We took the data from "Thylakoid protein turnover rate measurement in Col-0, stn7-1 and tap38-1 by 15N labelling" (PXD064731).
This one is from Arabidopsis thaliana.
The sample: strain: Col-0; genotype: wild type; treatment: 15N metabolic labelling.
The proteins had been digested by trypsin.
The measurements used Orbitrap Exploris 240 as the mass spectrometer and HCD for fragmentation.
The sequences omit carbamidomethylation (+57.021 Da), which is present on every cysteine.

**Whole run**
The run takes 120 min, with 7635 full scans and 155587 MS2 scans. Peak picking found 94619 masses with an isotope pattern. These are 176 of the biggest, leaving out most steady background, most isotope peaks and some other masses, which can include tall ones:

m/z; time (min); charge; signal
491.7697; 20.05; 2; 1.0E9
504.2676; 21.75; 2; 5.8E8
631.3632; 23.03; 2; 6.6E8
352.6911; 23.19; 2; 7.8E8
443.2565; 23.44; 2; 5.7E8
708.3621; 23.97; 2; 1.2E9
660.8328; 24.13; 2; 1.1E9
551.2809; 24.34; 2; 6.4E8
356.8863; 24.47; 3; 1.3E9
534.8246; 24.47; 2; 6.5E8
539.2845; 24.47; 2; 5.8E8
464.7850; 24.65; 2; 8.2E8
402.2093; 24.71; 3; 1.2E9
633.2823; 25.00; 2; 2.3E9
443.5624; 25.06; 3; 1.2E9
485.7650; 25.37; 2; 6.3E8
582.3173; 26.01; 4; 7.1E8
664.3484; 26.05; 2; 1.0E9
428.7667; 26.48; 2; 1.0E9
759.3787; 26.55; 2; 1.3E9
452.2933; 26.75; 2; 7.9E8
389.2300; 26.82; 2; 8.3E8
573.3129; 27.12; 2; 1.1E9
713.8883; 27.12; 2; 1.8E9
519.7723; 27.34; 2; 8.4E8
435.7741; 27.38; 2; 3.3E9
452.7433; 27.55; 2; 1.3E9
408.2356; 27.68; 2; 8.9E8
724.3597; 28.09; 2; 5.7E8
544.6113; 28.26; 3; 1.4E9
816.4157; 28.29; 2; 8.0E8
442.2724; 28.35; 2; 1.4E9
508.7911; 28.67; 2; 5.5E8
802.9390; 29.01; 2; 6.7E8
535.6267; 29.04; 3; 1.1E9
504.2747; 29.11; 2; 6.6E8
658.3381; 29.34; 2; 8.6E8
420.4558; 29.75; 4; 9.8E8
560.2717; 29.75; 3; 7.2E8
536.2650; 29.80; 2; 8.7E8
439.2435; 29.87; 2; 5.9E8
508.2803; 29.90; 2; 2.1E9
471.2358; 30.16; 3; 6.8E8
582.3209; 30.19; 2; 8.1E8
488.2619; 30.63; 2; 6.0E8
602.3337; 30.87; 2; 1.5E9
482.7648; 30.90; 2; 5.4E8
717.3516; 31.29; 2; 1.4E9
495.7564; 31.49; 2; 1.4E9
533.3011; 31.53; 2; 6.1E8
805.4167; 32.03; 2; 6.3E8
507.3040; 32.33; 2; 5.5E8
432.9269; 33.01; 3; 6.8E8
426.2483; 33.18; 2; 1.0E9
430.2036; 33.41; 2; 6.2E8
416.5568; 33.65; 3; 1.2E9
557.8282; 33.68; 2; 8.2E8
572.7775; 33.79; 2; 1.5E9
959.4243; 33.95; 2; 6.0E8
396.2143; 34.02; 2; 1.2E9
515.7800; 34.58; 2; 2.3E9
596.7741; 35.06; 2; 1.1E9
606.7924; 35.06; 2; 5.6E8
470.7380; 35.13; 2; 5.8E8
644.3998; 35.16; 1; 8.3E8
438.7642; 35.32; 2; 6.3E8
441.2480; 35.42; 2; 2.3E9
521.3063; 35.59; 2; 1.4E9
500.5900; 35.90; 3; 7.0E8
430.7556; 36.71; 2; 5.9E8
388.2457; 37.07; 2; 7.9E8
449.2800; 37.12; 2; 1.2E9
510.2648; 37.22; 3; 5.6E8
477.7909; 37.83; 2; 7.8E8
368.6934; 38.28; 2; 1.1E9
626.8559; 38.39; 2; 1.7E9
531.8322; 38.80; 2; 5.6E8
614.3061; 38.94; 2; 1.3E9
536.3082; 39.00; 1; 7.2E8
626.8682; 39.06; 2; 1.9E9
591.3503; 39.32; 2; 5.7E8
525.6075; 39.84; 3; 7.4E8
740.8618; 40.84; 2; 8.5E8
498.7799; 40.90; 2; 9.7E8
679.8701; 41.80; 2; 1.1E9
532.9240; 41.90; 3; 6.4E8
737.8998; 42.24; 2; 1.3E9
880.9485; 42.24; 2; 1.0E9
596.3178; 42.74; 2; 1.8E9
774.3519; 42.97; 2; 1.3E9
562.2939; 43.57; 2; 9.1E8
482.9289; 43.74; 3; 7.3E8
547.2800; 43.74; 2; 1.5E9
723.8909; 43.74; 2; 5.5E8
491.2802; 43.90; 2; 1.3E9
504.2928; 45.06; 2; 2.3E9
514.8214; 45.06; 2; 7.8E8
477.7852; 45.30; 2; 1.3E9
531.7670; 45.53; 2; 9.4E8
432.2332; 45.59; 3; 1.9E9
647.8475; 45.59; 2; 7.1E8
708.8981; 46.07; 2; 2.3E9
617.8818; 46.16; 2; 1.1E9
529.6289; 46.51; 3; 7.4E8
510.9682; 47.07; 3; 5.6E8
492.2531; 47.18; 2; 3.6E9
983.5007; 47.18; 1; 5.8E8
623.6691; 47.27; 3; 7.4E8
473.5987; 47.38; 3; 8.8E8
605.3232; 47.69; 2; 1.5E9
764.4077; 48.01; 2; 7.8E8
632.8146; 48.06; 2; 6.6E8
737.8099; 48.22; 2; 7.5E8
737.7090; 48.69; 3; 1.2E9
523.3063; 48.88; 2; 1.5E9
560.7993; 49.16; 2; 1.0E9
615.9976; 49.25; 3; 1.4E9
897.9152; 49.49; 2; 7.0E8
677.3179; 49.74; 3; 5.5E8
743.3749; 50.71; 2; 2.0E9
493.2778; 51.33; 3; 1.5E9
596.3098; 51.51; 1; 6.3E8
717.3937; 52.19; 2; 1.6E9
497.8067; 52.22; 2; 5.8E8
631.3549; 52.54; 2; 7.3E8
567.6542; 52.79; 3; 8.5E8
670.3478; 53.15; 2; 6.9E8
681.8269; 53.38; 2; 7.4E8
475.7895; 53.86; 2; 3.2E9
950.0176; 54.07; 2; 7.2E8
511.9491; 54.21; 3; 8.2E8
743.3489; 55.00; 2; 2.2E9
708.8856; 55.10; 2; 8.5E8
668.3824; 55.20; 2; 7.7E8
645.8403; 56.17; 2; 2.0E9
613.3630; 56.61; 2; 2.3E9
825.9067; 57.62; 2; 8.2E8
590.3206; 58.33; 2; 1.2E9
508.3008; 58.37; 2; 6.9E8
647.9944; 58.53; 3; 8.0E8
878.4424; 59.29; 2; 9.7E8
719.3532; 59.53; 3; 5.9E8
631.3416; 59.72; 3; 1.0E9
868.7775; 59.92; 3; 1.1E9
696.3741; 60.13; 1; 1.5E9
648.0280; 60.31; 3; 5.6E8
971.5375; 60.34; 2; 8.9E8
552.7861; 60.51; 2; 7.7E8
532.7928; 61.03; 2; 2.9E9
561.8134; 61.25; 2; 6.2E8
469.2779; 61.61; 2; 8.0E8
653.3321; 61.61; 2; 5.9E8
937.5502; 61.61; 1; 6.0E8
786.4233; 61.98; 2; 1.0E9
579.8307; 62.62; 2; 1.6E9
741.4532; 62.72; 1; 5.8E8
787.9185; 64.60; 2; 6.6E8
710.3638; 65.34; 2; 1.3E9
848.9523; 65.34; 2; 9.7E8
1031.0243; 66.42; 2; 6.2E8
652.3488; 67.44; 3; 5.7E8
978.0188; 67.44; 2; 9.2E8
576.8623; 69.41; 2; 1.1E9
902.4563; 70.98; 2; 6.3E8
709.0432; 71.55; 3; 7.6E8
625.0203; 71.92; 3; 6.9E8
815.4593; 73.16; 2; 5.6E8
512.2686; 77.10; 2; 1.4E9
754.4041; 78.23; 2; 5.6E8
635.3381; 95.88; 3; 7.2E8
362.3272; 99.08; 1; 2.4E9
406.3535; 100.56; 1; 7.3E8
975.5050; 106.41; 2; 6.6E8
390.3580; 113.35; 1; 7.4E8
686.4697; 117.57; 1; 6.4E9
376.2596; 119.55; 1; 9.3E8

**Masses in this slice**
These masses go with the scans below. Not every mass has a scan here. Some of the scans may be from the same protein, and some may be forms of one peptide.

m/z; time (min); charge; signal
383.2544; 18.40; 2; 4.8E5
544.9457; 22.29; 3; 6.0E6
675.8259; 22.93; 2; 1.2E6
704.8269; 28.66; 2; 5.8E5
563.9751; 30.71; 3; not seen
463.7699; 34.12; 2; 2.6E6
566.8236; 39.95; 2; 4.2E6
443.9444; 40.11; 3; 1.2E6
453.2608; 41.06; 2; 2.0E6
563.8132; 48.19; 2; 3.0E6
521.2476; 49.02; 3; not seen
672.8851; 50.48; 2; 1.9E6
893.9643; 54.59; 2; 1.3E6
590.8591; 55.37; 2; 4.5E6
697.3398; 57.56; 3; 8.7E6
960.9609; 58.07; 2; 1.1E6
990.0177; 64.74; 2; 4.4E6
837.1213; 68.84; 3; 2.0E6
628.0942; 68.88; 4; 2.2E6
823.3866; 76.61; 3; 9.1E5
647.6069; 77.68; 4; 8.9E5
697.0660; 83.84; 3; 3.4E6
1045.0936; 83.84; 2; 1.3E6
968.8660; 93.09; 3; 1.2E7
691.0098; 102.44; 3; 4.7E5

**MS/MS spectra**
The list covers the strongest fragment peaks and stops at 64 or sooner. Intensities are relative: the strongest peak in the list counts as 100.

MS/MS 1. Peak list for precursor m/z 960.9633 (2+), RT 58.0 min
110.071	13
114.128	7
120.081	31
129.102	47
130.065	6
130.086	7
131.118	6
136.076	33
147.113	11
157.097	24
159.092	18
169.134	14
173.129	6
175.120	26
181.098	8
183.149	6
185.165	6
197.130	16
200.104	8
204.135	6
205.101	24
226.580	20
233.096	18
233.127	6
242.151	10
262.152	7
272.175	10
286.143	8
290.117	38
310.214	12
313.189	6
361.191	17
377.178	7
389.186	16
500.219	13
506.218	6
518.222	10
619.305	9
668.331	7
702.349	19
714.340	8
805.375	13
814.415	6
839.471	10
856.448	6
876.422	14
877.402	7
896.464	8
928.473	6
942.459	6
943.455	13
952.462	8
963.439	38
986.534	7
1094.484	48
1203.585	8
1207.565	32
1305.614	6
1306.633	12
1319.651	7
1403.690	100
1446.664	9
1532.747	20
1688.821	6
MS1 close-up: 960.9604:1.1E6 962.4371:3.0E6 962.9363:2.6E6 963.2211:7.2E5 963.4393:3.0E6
Fragment ions:
m/z 175.120: y1 +R
m/z 377.178: y3 +SD
m/z 506.218: y4 +E
m/z 619.305: y5 +L
m/z 805.375: y7 +GE
m/z 963.439: y9 +SA
m/z 1094.484: y10 +M
m/z 1207.565: y11 +I
m/z 1306.633: y12 +V
m/z 1403.690: y13 +P
m/z 702.349: y13 2+
m/z 1532.747: y14 +E
m/z 1688.821: y16 +GV
m/z 233.096: b2 +TM
m/z 290.117: b3 +G
m/z 389.186: b4 +V
m/z 518.222: b5 +E
m/z 714.340: b7 +PV
m/z 500.219: b5-H2O
m/z 205.101: a2
m/z 361.191: a4
m/z 129.102: internal GV-CO
m/z 157.097: internal GV
m/z 169.134: internal PV-CO
m/z 197.130: internal PV
m/z 286.143: internal GVE
m/z 310.214: internal PVI
Sequences that fit:
  TMGVEPVIMSAGELESDR (99%)
Source protein: Ribulose bisphosphate carboxylase/oxygenase activase, chloroplastic (At1g73110, A0A5S9WTY3)

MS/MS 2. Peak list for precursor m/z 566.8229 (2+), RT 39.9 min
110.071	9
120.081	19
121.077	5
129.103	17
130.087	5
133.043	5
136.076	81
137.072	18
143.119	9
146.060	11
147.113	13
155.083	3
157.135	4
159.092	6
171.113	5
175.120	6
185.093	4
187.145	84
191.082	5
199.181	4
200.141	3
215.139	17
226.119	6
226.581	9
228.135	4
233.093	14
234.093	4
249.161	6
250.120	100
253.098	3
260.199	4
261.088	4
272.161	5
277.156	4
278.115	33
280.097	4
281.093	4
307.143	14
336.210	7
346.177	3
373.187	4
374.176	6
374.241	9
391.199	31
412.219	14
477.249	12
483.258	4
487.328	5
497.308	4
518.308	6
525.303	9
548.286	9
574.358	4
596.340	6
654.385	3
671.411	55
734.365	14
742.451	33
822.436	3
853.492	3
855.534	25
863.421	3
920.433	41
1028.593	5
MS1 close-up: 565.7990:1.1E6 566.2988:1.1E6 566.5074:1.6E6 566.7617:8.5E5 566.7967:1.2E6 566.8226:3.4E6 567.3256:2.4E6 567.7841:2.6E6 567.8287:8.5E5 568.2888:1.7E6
Fragment ions:
m/z 147.113: y1 +K
m/z 260.199: y2 +I
m/z 374.241: y3 +N
m/z 487.328: y4 +L
m/z 574.358: y5 +S
m/z 671.411: y6 +P
m/z 336.210: y6 2+
m/z 742.451: y7 +A
m/z 855.534: y8 +L
m/z 278.115: b2 +NY
m/z 391.199: b3 +L
m/z 129.103: y1-H2O
m/z 130.087: y1-NH3
m/z 654.385: y6-NH3
m/z 261.088: b2-NH3
m/z 373.187: b3-H2O
m/z 374.176: b3-NH3
m/z 250.120: a2
m/z 185.093: internal PS
m/z 200.141: internal LN-CO
m/z 228.135: internal LN
m/z 249.161: internal YL-CO
m/z 277.156: internal YL
m/z 412.219: internal PSLN
m/z 525.303: internal PSLNI
m/z 136.076: Imm-Y
Sequences that fit:
  NYLAPSLNIK (99%)
Source protein: Ribulose bisphosphate carboxylase/oxygenase activase, chloroplastic (At1g73110, A0A5S9WTY3)
Likely also present: TLGEWAGLCK, charge 2, m/z 567.78; its peaks: b2 215.139, b3 272.161, y2 307.143, y4 477.249, y5 548.286, y6 734.365, y8 920.433

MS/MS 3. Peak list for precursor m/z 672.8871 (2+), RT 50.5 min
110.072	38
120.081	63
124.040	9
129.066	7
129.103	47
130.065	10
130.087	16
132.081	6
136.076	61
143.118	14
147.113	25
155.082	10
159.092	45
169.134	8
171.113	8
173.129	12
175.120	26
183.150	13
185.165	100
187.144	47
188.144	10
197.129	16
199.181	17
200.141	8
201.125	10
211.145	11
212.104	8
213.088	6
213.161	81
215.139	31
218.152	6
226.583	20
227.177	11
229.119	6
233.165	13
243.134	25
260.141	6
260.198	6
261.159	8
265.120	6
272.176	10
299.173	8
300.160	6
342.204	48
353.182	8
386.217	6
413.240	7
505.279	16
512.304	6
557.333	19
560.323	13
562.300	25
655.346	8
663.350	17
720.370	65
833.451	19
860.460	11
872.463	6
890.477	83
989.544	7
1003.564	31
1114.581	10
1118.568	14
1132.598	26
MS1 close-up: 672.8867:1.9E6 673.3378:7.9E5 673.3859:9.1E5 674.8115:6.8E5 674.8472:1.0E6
Fragment ions:
m/z 147.113: y1 +K
m/z 505.279: y4 +PNF
m/z 562.300: y5 +G
m/z 663.350: y6 +T
m/z 720.370: y7 +G
m/z 833.451: y8 +I
m/z 890.477: y9 +G
m/z 1003.564: y10 +I
m/z 1132.598: y11 +E
m/z 213.161: b2 +VL
m/z 342.204: b3 +E
m/z 129.103: y1-H2O
m/z 130.087: y1-NH3
m/z 872.463: y9-H2O
m/z 185.165: a2
m/z 143.118: internal IG-CO
m/z 155.082: internal GP
m/z 171.113: internal IG
m/z 212.104: internal PN
m/z 215.139: internal LE-CO
m/z 243.134: internal LE
m/z 413.240: internal LEIG
m/z 120.081: Imm-F
Sequences that fit:
  VLEIGIGTGPNFK (99%)
Source protein: Uncharacterized protein F10D13_17 (F10D13_17, Q9C786)

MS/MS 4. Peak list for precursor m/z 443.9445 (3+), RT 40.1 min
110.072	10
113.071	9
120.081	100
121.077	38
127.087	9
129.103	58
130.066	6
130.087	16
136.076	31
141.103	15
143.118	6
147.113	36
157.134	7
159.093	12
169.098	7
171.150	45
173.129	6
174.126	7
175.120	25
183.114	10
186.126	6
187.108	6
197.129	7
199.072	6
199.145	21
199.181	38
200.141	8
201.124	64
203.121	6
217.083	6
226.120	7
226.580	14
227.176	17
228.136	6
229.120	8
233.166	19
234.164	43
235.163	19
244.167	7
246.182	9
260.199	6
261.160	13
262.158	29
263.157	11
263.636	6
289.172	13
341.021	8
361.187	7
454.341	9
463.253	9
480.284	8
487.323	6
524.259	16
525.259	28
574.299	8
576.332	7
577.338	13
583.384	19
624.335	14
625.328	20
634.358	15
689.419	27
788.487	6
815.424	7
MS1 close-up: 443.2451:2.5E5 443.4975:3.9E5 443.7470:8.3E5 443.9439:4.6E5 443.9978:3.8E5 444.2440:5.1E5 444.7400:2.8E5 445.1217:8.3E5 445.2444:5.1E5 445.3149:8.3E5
Fragment ions:
m/z 147.113: y1 +K
m/z 246.182: y2 +V
m/z 480.284: y4 +AY
m/z 577.338: y5 +P
m/z 289.172: y5 2+
m/z 634.358: y6 +G
m/z 454.341: b4
m/z 583.384: b5 +E
m/z 129.103: y1-H2O
m/z 130.087: y1-NH3
m/z 463.253: y4-NH3
m/z 136.076: Imm-Y
Sequences that fit:
  KLLVELGPAYVK (99%)
Source protein: Uncharacterized aarF domain-containing protein kinase At1g71810, chloroplastic (At1g71810, Q94BU1)

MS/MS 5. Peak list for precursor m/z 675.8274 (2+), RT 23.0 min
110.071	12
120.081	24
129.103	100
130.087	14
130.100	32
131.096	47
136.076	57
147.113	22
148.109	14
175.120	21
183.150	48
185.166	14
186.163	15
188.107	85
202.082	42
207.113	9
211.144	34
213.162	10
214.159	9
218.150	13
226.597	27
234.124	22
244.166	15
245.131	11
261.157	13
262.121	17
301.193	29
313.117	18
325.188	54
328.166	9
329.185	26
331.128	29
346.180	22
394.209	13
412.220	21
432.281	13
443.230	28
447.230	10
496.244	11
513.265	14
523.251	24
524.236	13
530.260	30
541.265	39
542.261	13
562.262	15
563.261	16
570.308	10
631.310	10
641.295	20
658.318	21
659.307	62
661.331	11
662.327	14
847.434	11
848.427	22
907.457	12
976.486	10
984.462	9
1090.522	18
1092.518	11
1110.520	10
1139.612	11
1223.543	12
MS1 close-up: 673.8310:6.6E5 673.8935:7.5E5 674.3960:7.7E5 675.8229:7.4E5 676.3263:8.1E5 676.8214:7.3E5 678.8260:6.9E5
Fragment ions: -
Sequences that fit: no peptide assigned

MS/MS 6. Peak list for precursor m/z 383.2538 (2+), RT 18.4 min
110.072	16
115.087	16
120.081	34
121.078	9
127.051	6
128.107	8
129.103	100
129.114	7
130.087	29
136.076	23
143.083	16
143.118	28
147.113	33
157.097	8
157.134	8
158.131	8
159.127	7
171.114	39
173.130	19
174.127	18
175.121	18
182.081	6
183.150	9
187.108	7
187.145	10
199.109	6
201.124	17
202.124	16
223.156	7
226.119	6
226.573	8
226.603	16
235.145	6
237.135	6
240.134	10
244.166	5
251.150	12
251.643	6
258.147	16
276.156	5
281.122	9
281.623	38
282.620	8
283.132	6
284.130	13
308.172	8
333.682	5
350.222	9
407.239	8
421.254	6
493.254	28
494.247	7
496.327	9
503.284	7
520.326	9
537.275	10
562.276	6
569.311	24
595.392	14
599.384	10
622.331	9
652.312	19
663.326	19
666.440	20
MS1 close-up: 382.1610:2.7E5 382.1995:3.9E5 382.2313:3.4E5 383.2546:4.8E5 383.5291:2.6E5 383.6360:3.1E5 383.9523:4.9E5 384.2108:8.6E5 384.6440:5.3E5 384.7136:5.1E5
Fragment ions:
m/z 147.113: y1 +K
m/z 496.327: y4 +HIV
m/z 595.392: y5 +V
m/z 666.440: y6 +A
m/z 171.114: b2 +VA
m/z 407.239: b4 +VH
m/z 520.326: b5 +I
m/z 129.103: y1-H2O
m/z 130.087: y1-NH3
m/z 143.118: a2
m/z 308.172: internal AVH
m/z 350.222: internal VHI
m/z 421.254: internal AVHI
m/z 110.072: Imm-H
Sequences that fit:
  VAVHIVK (99%)
Source protein: Ribulose bisphosphate carboxylase/oxygenase activase, chloroplastic (At1g73110, A0A5S9WTY3)

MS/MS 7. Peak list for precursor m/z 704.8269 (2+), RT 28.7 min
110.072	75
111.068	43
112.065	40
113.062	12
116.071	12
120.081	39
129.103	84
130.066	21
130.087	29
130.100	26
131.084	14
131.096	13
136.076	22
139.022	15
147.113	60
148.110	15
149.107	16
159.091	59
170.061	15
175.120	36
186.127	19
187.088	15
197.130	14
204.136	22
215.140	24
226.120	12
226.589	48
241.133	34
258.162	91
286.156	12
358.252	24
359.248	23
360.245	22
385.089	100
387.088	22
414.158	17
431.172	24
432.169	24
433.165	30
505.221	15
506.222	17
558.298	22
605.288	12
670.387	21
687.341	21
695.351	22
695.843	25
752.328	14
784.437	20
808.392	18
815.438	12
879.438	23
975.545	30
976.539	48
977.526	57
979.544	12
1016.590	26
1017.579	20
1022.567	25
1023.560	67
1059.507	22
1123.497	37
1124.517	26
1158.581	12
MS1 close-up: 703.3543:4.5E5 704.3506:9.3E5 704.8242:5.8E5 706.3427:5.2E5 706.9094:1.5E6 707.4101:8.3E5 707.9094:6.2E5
Fragment ions:
m/z 147.113: y1 +K
m/z 204.136: y2 +G
m/z 808.392: y8
m/z 1123.497: y11 +DEA
m/z 286.156: b2 +WV
m/z 129.103: y1-H2O
m/z 130.087: y1-NH3
m/z 186.127: y2-H2O
m/z 1059.507: y11-CH4SO
m/z 258.162: a2
m/z 159.091: Imm-W
Sequences that fit:
  WVDEAGGM(+15.99)ETLGK (90%)
Source protein: Ribulose bisphosphate carboxylase/oxygenase activase, chloroplastic (At1g73110, A0A5S9WTY3)

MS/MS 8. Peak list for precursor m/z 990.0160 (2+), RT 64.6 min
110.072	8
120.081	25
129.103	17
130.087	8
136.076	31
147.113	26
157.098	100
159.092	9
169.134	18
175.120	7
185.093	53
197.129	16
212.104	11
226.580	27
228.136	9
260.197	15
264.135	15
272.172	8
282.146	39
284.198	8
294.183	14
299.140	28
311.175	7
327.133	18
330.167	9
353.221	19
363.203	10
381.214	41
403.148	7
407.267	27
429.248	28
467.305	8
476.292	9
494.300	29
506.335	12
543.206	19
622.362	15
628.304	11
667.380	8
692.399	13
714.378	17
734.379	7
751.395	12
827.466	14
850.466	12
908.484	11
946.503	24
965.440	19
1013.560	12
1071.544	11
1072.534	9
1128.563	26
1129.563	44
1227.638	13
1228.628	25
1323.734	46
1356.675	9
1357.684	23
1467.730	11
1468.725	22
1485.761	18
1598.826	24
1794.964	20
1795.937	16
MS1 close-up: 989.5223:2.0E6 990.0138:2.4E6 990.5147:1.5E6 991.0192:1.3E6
Fragment ions:
m/z 147.113: y1 +K
m/z 429.248: y4 +PNA
m/z 714.378: y7 +GID
m/z 827.466: y8 +I
m/z 1013.560: y10 +SV
m/z 1323.734: y13 +PNV
m/z 908.484: y17 2+
m/z 327.133: b2 +YY
m/z 543.206: b4 +TD
m/z 129.103: y1-H2O
m/z 130.087: y1-NH3
m/z 299.140: a2
m/z 284.198: internal IGI
m/z 311.175: internal PNV
m/z 330.167: internal TDI
m/z 136.076: Imm-Y
Sequences that fit:
  YYTDIPNVSVIGIDPNAK (98%)
Source protein: Uncharacterized protein F10D13_17 (F10D13_17, Q9C786)
Likely also present: SPPVLQEVGYTDADVFIK, charge 2, m/z 989.51; its peaks: b2 185.093, y2 260.197, b3 282.146, b4 381.214, y3 407.267, b5 494.300, y4 506.335, b6 622.362, y6 692.399, b8 850.466, y9 1071.544, y10 1128.563, y11 1227.638, y12 1356.675

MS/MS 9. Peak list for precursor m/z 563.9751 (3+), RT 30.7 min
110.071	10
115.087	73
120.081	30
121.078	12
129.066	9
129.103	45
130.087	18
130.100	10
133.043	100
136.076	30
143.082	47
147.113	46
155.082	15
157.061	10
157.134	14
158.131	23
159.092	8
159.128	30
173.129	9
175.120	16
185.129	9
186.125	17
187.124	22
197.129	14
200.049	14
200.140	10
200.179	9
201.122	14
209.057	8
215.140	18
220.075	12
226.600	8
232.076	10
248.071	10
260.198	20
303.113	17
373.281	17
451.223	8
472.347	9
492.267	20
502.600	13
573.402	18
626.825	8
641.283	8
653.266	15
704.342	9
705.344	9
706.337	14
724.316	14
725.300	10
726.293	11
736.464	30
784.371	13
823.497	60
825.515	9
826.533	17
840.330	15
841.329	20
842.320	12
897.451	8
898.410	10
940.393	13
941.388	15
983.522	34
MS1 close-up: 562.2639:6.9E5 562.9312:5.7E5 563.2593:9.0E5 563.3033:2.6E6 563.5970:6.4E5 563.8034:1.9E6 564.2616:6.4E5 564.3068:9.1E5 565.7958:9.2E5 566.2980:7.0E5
Fragment ions:
m/z 175.120: y1 +R
m/z 784.371: y7
m/z 897.451: y8 +L
m/z 626.825: y12 2+
m/z 502.600: y15 3+ +PGV
m/z 185.129: b2 +IA
m/z 157.134: a2
m/z 110.071: Imm-H
Sequences that fit:
  IAPGVGANLLGQHSAER (70%)
Source protein: Splicing factor 3B subunit 4 (Q8LAF1), if the peptide is right

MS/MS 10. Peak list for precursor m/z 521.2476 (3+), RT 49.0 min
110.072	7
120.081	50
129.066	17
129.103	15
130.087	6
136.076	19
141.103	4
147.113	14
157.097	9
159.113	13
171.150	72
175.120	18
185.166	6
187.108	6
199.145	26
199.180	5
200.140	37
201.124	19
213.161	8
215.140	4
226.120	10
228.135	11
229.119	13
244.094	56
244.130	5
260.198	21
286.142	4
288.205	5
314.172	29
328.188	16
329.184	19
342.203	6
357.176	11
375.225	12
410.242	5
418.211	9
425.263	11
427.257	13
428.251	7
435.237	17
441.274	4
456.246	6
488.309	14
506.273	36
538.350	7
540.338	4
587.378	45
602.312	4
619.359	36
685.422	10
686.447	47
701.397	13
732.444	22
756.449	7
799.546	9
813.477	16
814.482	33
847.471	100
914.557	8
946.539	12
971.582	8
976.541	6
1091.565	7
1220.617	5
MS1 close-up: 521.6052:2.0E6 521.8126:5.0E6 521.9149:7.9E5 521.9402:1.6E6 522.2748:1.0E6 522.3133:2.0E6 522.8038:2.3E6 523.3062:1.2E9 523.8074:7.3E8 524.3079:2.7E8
Fragment ions:
m/z 175.120: y1 +R
m/z 456.246: y7 2+
m/z 110.072: Imm-H
m/z 120.081: Imm-F
Sequences that fit:
  DGFMEACLHLVNR (60%)
Source protein: Uncharacterized aarF domain-containing protein kinase At1g71810, chloroplastic (At1g71810, Q94BU1), if the peptide is right
Likely also present: VGSVEDYGAFIHLR, charge 3, m/z 521.60; its peaks: b2 157.097, b3 244.130, y2 288.205, y3 425.263, y4 538.350, y6 756.449, y7 813.477, y8 976.541, y9 1091.565

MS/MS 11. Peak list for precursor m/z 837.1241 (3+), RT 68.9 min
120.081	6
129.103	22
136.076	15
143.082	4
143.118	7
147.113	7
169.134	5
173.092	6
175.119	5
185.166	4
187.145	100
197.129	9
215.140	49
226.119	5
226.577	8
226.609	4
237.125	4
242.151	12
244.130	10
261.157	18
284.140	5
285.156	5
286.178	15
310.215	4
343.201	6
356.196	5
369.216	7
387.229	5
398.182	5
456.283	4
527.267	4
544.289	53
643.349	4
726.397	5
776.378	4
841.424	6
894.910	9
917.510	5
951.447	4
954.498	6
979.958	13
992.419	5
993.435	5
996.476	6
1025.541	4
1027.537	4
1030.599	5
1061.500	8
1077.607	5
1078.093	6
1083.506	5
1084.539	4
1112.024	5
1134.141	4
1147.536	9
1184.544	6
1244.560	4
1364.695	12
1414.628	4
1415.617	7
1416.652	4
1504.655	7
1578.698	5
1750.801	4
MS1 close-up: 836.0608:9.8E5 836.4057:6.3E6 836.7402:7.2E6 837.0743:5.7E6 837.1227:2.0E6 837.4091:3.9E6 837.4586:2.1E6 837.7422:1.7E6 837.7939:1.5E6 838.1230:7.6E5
Fragment ions:
m/z 175.119: y1 +R
m/z 726.397: y6
m/z 841.424: y7 +D
m/z 954.498: y8 +L
m/z 1025.541: y9 +A
m/z 1364.695: y12 +PNQ
m/z 1027.537: y18 2+
m/z 244.130: b2 +KD
m/z 343.201: b3 +V
m/z 456.283: b4 +I
m/z 226.119: b2-H2O
m/z 120.081: Imm-F
m/z 136.076: Imm-Y
Sequences that fit:
  KDVISIVDKFPNQALDFYGALR (90%)
Source protein: Ribulose bisphosphate carboxylase/oxygenase activase, chloroplastic (At1g73110, A0A5S9WTY3)

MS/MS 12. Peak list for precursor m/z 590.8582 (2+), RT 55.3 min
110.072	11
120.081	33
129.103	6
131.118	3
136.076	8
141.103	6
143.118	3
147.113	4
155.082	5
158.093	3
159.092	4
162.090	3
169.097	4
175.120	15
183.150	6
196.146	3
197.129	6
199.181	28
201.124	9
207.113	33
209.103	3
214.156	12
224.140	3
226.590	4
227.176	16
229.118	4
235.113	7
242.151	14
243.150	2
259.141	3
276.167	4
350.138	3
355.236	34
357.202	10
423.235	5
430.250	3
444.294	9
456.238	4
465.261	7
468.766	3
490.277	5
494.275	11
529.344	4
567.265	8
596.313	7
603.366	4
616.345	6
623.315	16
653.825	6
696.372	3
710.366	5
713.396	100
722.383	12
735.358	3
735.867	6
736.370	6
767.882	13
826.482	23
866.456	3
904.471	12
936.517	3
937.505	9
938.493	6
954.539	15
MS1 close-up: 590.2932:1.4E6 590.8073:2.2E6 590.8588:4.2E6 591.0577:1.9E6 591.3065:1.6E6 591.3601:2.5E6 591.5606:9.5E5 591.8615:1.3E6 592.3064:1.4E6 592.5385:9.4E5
Fragment ions:
m/z 175.120: y1 +R
m/z 444.294: y4 +LVG
m/z 616.345: y6 +GD
m/z 713.396: y7 +P
m/z 357.202: y7 2+
m/z 826.482: y8 +L
m/z 954.539: y9 +Q
m/z 227.176: b2 +LL
m/z 355.236: b3 +Q
m/z 158.093: y1-NH3
m/z 696.372: y7-NH3
m/z 937.505: y9-NH3
m/z 468.766: y9-H2O 2+
m/z 199.181: a2
m/z 155.082: internal PG
m/z 201.124: internal DL-CO
m/z 214.156: internal LQ-CO
m/z 229.118: internal DL
m/z 242.151: internal LQ
Sequences that fit:
  LLQLPGDLVGR (99%)
Source protein: Uncharacterized aarF domain-containing protein kinase At1g71810, chloroplastic (At1g71810, Q94BU1)

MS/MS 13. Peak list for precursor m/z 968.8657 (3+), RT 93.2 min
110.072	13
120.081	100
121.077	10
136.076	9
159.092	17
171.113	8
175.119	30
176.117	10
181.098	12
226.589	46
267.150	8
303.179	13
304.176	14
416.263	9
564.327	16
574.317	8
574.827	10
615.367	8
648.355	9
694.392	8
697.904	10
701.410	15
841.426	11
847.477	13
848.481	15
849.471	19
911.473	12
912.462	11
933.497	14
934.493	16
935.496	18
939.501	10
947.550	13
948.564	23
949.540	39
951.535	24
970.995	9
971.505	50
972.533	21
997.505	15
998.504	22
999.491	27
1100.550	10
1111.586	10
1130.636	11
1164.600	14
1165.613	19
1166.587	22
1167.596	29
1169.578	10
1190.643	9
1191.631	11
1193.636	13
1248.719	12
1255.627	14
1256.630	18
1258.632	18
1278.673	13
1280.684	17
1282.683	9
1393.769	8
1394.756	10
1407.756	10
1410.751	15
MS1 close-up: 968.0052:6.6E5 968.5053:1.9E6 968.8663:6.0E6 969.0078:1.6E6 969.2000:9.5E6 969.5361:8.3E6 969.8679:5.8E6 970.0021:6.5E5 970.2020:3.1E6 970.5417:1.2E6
Fragment ions: -
Sequences that fit: none found

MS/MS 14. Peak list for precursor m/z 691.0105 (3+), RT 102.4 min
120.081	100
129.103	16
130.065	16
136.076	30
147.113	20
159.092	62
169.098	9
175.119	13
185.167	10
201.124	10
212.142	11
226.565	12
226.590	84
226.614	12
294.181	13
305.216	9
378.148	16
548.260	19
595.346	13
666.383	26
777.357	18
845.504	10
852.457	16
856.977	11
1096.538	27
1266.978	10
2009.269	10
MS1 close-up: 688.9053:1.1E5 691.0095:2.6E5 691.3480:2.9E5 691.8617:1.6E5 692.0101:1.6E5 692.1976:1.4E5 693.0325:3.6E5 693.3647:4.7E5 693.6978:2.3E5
Fragment ions:
m/z 147.113: y1 +K
m/z 294.181: y2 +F
m/z 595.346: y5 +TSL
m/z 666.383: y6 +A
m/z 852.457: y7 +W
m/z 1096.538: y9 +DE
m/z 129.103: y1-H2O
m/z 201.124: internal SL
m/z 120.081: Imm-F
m/z 159.092: Imm-W
Sequences that fit:
  FNSDLEAVVDEWATSLFK (90%)
Source protein: Uncharacterized aarF domain-containing protein kinase At1g71810, chloroplastic (At1g71810, Q94BU1)

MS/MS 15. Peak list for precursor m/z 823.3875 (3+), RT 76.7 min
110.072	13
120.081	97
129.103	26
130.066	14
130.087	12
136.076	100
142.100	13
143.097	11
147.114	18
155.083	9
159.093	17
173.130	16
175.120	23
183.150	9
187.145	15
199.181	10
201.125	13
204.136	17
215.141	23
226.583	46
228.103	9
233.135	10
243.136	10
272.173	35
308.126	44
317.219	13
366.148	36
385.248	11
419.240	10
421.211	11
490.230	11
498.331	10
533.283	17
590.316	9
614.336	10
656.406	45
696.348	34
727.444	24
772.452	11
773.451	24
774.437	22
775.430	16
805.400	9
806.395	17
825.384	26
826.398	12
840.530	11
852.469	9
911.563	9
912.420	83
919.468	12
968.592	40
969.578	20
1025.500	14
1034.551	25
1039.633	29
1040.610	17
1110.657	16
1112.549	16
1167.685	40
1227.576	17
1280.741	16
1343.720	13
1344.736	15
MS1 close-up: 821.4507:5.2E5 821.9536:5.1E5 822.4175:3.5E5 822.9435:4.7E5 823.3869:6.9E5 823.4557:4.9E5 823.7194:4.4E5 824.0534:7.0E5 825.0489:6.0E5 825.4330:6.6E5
Fragment ions:
m/z 175.120: y1 +R
m/z 272.173: y2 +P
m/z 419.240: y3 +F
m/z 533.283: y4 +N
m/z 696.348: y5 +Y
m/z 825.384: y6 +E
m/z 912.420: y7 +S
m/z 1025.500: y8 +L
m/z 1112.549: y9 +S
m/z 1227.576: y10 +D
m/z 308.126: b3 +SGY
m/z 421.211: b4 +L
m/z 120.081: Imm-F
m/z 136.076: Imm-Y
Sequences that fit:
  SGYLFSLSADEADSLSEYNFPR (99%)
Source protein: Uncharacterized aarF domain-containing protein kinase At1g71810, chloroplastic (At1g71810, Q94BU1)

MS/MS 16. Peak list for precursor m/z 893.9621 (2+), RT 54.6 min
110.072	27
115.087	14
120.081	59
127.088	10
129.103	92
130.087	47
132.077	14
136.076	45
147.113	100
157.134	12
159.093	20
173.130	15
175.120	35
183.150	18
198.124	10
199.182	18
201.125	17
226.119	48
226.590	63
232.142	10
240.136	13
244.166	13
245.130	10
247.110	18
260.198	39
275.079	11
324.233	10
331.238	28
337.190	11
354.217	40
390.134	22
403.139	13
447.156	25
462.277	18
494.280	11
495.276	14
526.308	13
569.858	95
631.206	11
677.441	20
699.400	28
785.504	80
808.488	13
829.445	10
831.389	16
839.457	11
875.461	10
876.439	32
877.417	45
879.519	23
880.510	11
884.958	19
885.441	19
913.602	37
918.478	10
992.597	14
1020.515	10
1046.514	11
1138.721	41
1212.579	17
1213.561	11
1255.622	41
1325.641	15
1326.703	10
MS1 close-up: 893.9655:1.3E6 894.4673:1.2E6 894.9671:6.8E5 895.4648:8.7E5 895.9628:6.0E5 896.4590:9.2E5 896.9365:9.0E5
Fragment ions:
m/z 147.113: y1 +K
m/z 260.198: y2 +I
m/z 331.238: y3 +A
m/z 462.277: y4 +M
m/z 785.504: y7 +PLL
m/z 913.602: y8 +K
m/z 1138.721: y10 +PQ
m/z 569.858: y10 2+
m/z 699.400: y13 2+ +GSD
m/z 390.134: b3 +(-17.03)-QYD
m/z 447.156: b4 +G
m/z 1212.579: b11
m/z 1325.641: b12 +L
m/z 129.103: y1-H2O
m/z 130.087: y1-NH3
m/z 829.445: y15-H2O 2+
m/z 631.206: b6-H2O
m/z 247.110: a2
m/z 884.958: prec-H2O 2+
m/z 885.441: prec-NH3 2+
m/z 198.124: internal PQ-CO
m/z 226.119: internal PQ
m/z 324.233: internal PLL
m/z 354.217: internal PQK
m/z 526.308: internal PLLMA
m/z 677.441: internal PQKPLL
m/z 136.076: Imm-Y
Sequences that fit:
  (-17.03)-QYDGSDPQKPLLMAIK (99%)
Source protein: Membrane steroid-binding protein 1 (MSBP1, Q9XFM6)

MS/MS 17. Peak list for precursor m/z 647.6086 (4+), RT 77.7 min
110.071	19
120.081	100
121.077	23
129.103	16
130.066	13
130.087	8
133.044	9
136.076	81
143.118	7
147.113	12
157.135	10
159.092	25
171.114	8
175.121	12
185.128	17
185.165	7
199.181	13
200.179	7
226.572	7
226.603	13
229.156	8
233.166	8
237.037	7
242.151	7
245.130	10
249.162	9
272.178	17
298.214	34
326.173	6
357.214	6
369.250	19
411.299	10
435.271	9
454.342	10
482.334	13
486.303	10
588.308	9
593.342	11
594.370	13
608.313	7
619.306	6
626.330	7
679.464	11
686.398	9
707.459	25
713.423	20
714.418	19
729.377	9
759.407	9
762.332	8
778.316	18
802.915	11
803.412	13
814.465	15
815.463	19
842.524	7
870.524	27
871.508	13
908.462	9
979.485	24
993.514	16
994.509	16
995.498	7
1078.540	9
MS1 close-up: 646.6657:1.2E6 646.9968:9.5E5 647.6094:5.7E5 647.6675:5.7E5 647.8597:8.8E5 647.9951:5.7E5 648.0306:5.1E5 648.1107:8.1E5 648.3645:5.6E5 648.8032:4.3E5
Fragment ions:
m/z 175.121: y1 +R
m/z 435.271: y3 +FL
m/z 593.342: y5 +GT
m/z 908.462: y8 +AED
m/z 979.485: y9 +A
m/z 1078.540: y10 +V
m/z 608.313: y11 2+ +H
m/z 729.377: y13 2+ +IE
m/z 802.915: y14 2+ +F
m/z 594.370: b6
m/z 707.459: b7 +I
m/z 870.524: b8 +Y
m/z 199.181: a2
m/z 679.464: a7
m/z 842.524: a8
m/z 242.151: internal VAA
m/z 110.071: Imm-H
m/z 120.081: Imm-F
m/z 136.076: Imm-Y
m/z 803.412: y14 2+ M+1
Sequences that fit:
  ILRPGGIYIFIEHVAAEDGTFLR (99%)
Source protein: Uncharacterized protein F10D13_17 (F10D13_17, Q9C786)

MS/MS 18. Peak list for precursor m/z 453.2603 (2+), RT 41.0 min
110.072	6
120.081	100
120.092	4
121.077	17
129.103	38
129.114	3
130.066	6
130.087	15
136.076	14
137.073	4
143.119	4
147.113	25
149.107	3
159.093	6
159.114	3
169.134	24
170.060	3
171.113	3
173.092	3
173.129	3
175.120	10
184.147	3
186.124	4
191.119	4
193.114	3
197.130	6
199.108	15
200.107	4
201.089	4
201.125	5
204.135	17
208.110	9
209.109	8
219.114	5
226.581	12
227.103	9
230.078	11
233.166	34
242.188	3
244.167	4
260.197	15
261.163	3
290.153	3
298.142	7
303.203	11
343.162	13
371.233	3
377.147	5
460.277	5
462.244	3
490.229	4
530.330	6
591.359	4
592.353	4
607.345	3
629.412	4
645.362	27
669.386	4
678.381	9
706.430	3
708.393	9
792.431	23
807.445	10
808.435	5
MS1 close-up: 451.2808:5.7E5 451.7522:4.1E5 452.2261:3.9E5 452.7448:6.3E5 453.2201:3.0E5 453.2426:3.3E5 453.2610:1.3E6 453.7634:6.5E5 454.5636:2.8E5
Fragment ions:
m/z 147.113: y1 +K
m/z 204.135: y2 +G
m/z 303.203: y3 +V
m/z 530.330: y5 +NL
m/z 645.362: y6 +D
m/z 792.431: y7 +F
m/z 261.163: b2 +LF
m/z 490.229: b4 +DN
m/z 129.103: y1-H2O
m/z 130.087: y1-NH3
m/z 186.124: y2-H2O
m/z 233.166: a2
m/z 230.078: internal DN
m/z 343.162: internal DNL
m/z 377.147: internal FDN
m/z 120.081: Imm-F
Sequences that fit:
  LFDNLVGK (99%)
Source protein: Uncharacterized protein F10D13_17 (F10D13_17, Q9C786)

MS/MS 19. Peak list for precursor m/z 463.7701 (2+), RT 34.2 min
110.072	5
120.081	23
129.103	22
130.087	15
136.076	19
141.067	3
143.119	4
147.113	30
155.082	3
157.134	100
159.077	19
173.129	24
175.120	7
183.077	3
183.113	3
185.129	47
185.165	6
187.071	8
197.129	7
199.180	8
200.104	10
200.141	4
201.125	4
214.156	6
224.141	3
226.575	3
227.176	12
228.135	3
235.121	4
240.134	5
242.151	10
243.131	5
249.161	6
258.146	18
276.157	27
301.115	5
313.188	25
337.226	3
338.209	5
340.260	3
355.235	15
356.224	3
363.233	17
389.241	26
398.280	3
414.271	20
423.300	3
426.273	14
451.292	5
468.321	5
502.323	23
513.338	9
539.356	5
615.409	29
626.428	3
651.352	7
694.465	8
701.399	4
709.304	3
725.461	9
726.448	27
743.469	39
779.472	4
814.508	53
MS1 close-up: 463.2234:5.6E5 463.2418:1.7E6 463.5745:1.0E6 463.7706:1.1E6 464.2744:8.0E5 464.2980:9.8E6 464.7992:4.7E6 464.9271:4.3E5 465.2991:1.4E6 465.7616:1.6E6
Fragment ions:
m/z 147.113: y1 +K
m/z 414.271: y4 +PGI
m/z 513.338: y5 +V
m/z 626.428: y6 +I
m/z 187.071: b2 +DA
m/z 301.115: b3 +N
m/z 129.103: y1-H2O
m/z 130.087: y1-NH3
m/z 159.077: a2
Sequences that fit:
  DANIVPGIK (90%)
Source protein: Fructose-bisphosphate aldolase 3, chloroplastic (FBA3, Q9ZU52)
Likely also present: IAQLIIEK, charge 2, m/z 464.30; its peaks: b2 185.129, y2 276.157, b3 313.188, y3 389.241, b4 426.273, y4 502.323, b5 539.356, y5 615.409, y6 743.469, y7 814.508

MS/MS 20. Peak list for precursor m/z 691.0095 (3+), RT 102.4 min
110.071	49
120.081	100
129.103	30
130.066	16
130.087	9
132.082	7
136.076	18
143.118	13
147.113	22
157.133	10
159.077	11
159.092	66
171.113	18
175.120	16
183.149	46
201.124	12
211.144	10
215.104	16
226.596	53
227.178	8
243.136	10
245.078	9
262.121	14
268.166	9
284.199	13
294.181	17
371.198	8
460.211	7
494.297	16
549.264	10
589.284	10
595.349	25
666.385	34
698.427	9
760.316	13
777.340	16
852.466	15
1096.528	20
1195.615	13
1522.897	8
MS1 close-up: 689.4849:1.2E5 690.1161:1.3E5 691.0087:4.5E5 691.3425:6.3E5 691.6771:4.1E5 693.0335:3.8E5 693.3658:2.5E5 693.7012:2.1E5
Same precursor as scan 14 and at about the same time. The peaks in common include that scan's y1, y2, y5, y6, y7 and y9.
Fragment ions:
m/z 147.113: y1 +K
m/z 294.181: y2 +F
m/z 494.297: y4 +SL
m/z 595.349: y5 +T
m/z 666.385: y6 +A
m/z 852.466: y7 +W
m/z 1096.528: y9 +DE
m/z 1195.615: y10 +V
m/z 262.121: b2 +FN
m/z 777.340: b7
m/z 129.103: y1-H2O
m/z 130.087: y1-NH3
m/z 760.316: b7-NH3
m/z 143.118: internal AV-CO
m/z 171.113: internal AV
m/z 201.124: internal SL
m/z 215.104: internal VD
m/z 243.136: internal LE
m/z 245.078: internal DE
m/z 120.081: Imm-F
m/z 159.092: Imm-W
Sequences that fit:
  FNSDLEAVVDEWATSLFK (99%)
Source protein: Uncharacterized aarF domain-containing protein kinase At1g71810, chloroplastic (At1g71810, Q94BU1)

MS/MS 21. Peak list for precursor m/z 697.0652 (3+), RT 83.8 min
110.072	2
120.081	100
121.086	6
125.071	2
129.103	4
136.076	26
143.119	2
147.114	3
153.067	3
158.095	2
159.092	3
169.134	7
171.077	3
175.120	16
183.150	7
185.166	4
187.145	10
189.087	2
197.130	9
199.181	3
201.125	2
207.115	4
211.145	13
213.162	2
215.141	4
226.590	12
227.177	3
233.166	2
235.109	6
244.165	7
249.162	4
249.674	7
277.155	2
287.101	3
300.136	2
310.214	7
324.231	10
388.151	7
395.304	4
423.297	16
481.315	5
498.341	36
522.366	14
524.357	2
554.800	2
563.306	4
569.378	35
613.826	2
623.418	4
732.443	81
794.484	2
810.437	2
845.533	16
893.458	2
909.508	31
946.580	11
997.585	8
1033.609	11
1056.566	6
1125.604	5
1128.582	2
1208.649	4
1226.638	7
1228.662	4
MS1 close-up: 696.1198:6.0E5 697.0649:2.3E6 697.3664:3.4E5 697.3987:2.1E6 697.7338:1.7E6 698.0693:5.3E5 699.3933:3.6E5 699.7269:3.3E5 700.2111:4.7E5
Fragment ions:
m/z 175.120: y1 +R
m/z 498.341: y4 +PLI
m/z 249.674: y4 2+
m/z 569.378: y5 +A
m/z 732.443: y6 +Y
m/z 845.533: y7 +L
m/z 946.580: y8 +T
m/z 1033.609: y9 +S
m/z 197.130: b2 +VP
m/z 310.214: b3 +L
m/z 423.297: b4 +I
m/z 522.366: b5 +V
m/z 623.418: b6 +T
m/z 794.484: b8 +GN
m/z 909.508: b9 +D
m/z 1056.566: b10 +F
m/z 158.095: y1-NH3
m/z 481.315: y4-NH3
m/z 1125.604: b11-H2O
m/z 1226.638: b12-H2O
m/z 169.134: a2
m/z 395.304: a4
m/z 171.077: internal ST-H2O
m/z 183.150: internal PL-CO
m/z 185.166: internal IV-CO
m/z 187.145: internal TL-CO
m/z 189.087: internal ST
m/z 199.181: internal LI-CO
m/z 201.125: internal VT
m/z 207.115: internal FS-CO
m/z 211.145: internal PL
m/z 213.162: internal IV
m/z 215.141: internal TL
m/z 227.177: internal LI
m/z 235.109: internal FS
m/z 249.162: internal LY-CO
m/z 277.155: internal LY
m/z 287.101: internal GND
m/z 324.231: internal PLI
m/z 120.081: Imm-F
m/z 136.076: Imm-Y
m/z 121.086: Imm-F M+1
Sequences that fit:
  VPLIVTGNDFSTLYAPLIR (99%)
Source protein: Ribulose bisphosphate carboxylase/oxygenase activase, chloroplastic (At1g73110, A0A5S9WTY3)

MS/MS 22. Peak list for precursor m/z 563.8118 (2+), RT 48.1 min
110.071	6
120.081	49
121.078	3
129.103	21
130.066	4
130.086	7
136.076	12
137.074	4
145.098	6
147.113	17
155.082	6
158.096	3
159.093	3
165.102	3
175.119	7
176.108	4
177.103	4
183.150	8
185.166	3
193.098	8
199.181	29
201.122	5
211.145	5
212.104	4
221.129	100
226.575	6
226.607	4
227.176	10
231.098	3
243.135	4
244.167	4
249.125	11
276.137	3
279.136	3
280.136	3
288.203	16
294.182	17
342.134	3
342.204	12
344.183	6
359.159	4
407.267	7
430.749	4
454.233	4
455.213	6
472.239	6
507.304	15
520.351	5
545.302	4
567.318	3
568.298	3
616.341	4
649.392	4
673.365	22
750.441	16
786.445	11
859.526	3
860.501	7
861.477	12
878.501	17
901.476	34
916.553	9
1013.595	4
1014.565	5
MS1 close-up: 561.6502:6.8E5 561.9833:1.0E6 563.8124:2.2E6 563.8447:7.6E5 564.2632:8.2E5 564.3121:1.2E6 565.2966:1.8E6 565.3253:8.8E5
Fragment ions:
m/z 147.113: y1 +K
m/z 294.182: y2 +F
m/z 407.267: y3 +I
m/z 520.351: y4 +L
m/z 649.392: y5 +E
m/z 750.441: y6 +T
m/z 878.501: y7 +Q
m/z 249.125: b2 +TF
m/z 129.103: y1-H2O
m/z 130.086: y1-NH3
m/z 861.477: y7-NH3
m/z 430.749: y7-H2O 2+
m/z 221.129: a2
m/z 231.098: internal TE
m/z 243.135: internal EL
m/z 276.137: internal FQ
m/z 344.183: internal TEL
m/z 359.159: internal QTE
m/z 472.239: internal QTEL
m/z 120.081: Imm-F
Sequences that fit:
  TFQTELIFK (99%)
Source protein: Ribulose bisphosphate carboxylase/oxygenase activase, chloroplastic (At1g73110, A0A5S9WTY3)
Likely also present: IIDLGAAADLR, charge 2, m/z 564.32; its peaks: y1 175.119, b2 227.176, y2 288.203, b3 342.204, y5 545.302, y6 616.341, y7 673.365, y8 786.445, y9 901.476, y10 1014.565

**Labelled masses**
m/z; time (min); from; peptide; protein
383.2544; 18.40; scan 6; VAVHIVK; Ribulose bisphosphate carboxylase/oxygenase activase, chloroplastic (A0A5S9WTY3)
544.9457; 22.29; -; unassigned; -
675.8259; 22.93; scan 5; unassigned; -
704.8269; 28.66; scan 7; WVDEAGGM(+15.99)ETLGK; Ribulose bisphosphate carboxylase/oxygenase activase, chloroplastic (A0A5S9WTY3)
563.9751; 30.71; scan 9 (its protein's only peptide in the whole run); IAPGVGANLLGQHSAER (uncertain); Splicing factor 3B subunit 4 (Q8LAF1), if the peptide is right (rests on one peptide)
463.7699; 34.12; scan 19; DANIVPGIK; FBA3
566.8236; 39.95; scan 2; NYLAPSLNIK; Ribulose bisphosphate carboxylase/oxygenase activase, chloroplastic (A0A5S9WTY3)
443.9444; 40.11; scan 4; KLLVELGPAYVK; At1g71810
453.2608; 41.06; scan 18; LFDNLVGK; Uncharacterized protein F10D13_17 (Q9C786)
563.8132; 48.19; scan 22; TFQTELIFK; Ribulose bisphosphate carboxylase/oxygenase activase, chloroplastic (A0A5S9WTY3)
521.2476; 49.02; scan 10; DGFMEACLHLVNR (uncertain); At1g71810, if the peptide is right
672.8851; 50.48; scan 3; VLEIGIGTGPNFK; Uncharacterized protein F10D13_17 (Q9C786)
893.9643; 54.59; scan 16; (-17.03)-QYDGSDPQKPLLMAIK; MSBP1
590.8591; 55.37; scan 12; LLQLPGDLVGR; At1g71810
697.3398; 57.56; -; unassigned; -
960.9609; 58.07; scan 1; TMGVEPVIMSAGELESDR; Ribulose bisphosphate carboxylase/oxygenase activase, chloroplastic (A0A5S9WTY3)
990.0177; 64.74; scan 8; YYTDIPNVSVIGIDPNAK; Uncharacterized protein F10D13_17 (Q9C786)
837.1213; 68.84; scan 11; KDVISIVDKFPNQALDFYGALR; Ribulose bisphosphate carboxylase/oxygenase activase, chloroplastic (A0A5S9WTY3)
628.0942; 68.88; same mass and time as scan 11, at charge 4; KDVISIVDKFPNQALDFYGALR; Ribulose bisphosphate carboxylase/oxygenase activase, chloroplastic (A0A5S9WTY3)
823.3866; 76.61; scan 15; SGYLFSLSADEADSLSEYNFPR; At1g71810
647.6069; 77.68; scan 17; ILRPGGIYIFIEHVAAEDGTFLR; Uncharacterized protein F10D13_17 (Q9C786)
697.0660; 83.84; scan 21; VPLIVTGNDFSTLYAPLIR; Ribulose bisphosphate carboxylase/oxygenase activase, chloroplastic (A0A5S9WTY3)
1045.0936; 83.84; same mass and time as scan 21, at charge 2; VPLIVTGNDFSTLYAPLIR; Ribulose bisphosphate carboxylase/oxygenase activase, chloroplastic (A0A5S9WTY3)
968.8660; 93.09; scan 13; unassigned; -
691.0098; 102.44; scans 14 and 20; FNSDLEAVVDEWATSLFK; At1g71810

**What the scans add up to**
- Scans 1, 2, 6, 7, 11, 21 and 22: 7 peptides of Ribulose bisphosphate carboxylase/oxygenase activase, chloroplastic (At1g73110, A0A5S9WTY3). These scans cover residues 146-162, 178-204, 285-303, 335-356 and 367-379 of its 432 residues.
- Scans 3, 8, 17 and 18: 4 peptides of Uncharacterized protein F10D13_17 (F10D13_17, Q9C786). These scans cover residues 309-316, 320-350 and 411-433 of its 795 residues.
- Scans 4, 12, 14, 15 and 20: 4 peptides of Uncharacterized aarF domain-containing protein kinase At1g71810, chloroplastic (At1g71810, Q94BU1). These scans cover residues 52-73, 125-136, 248-265 and 667-677 of its 692 residues. Scan 10 may belong here too.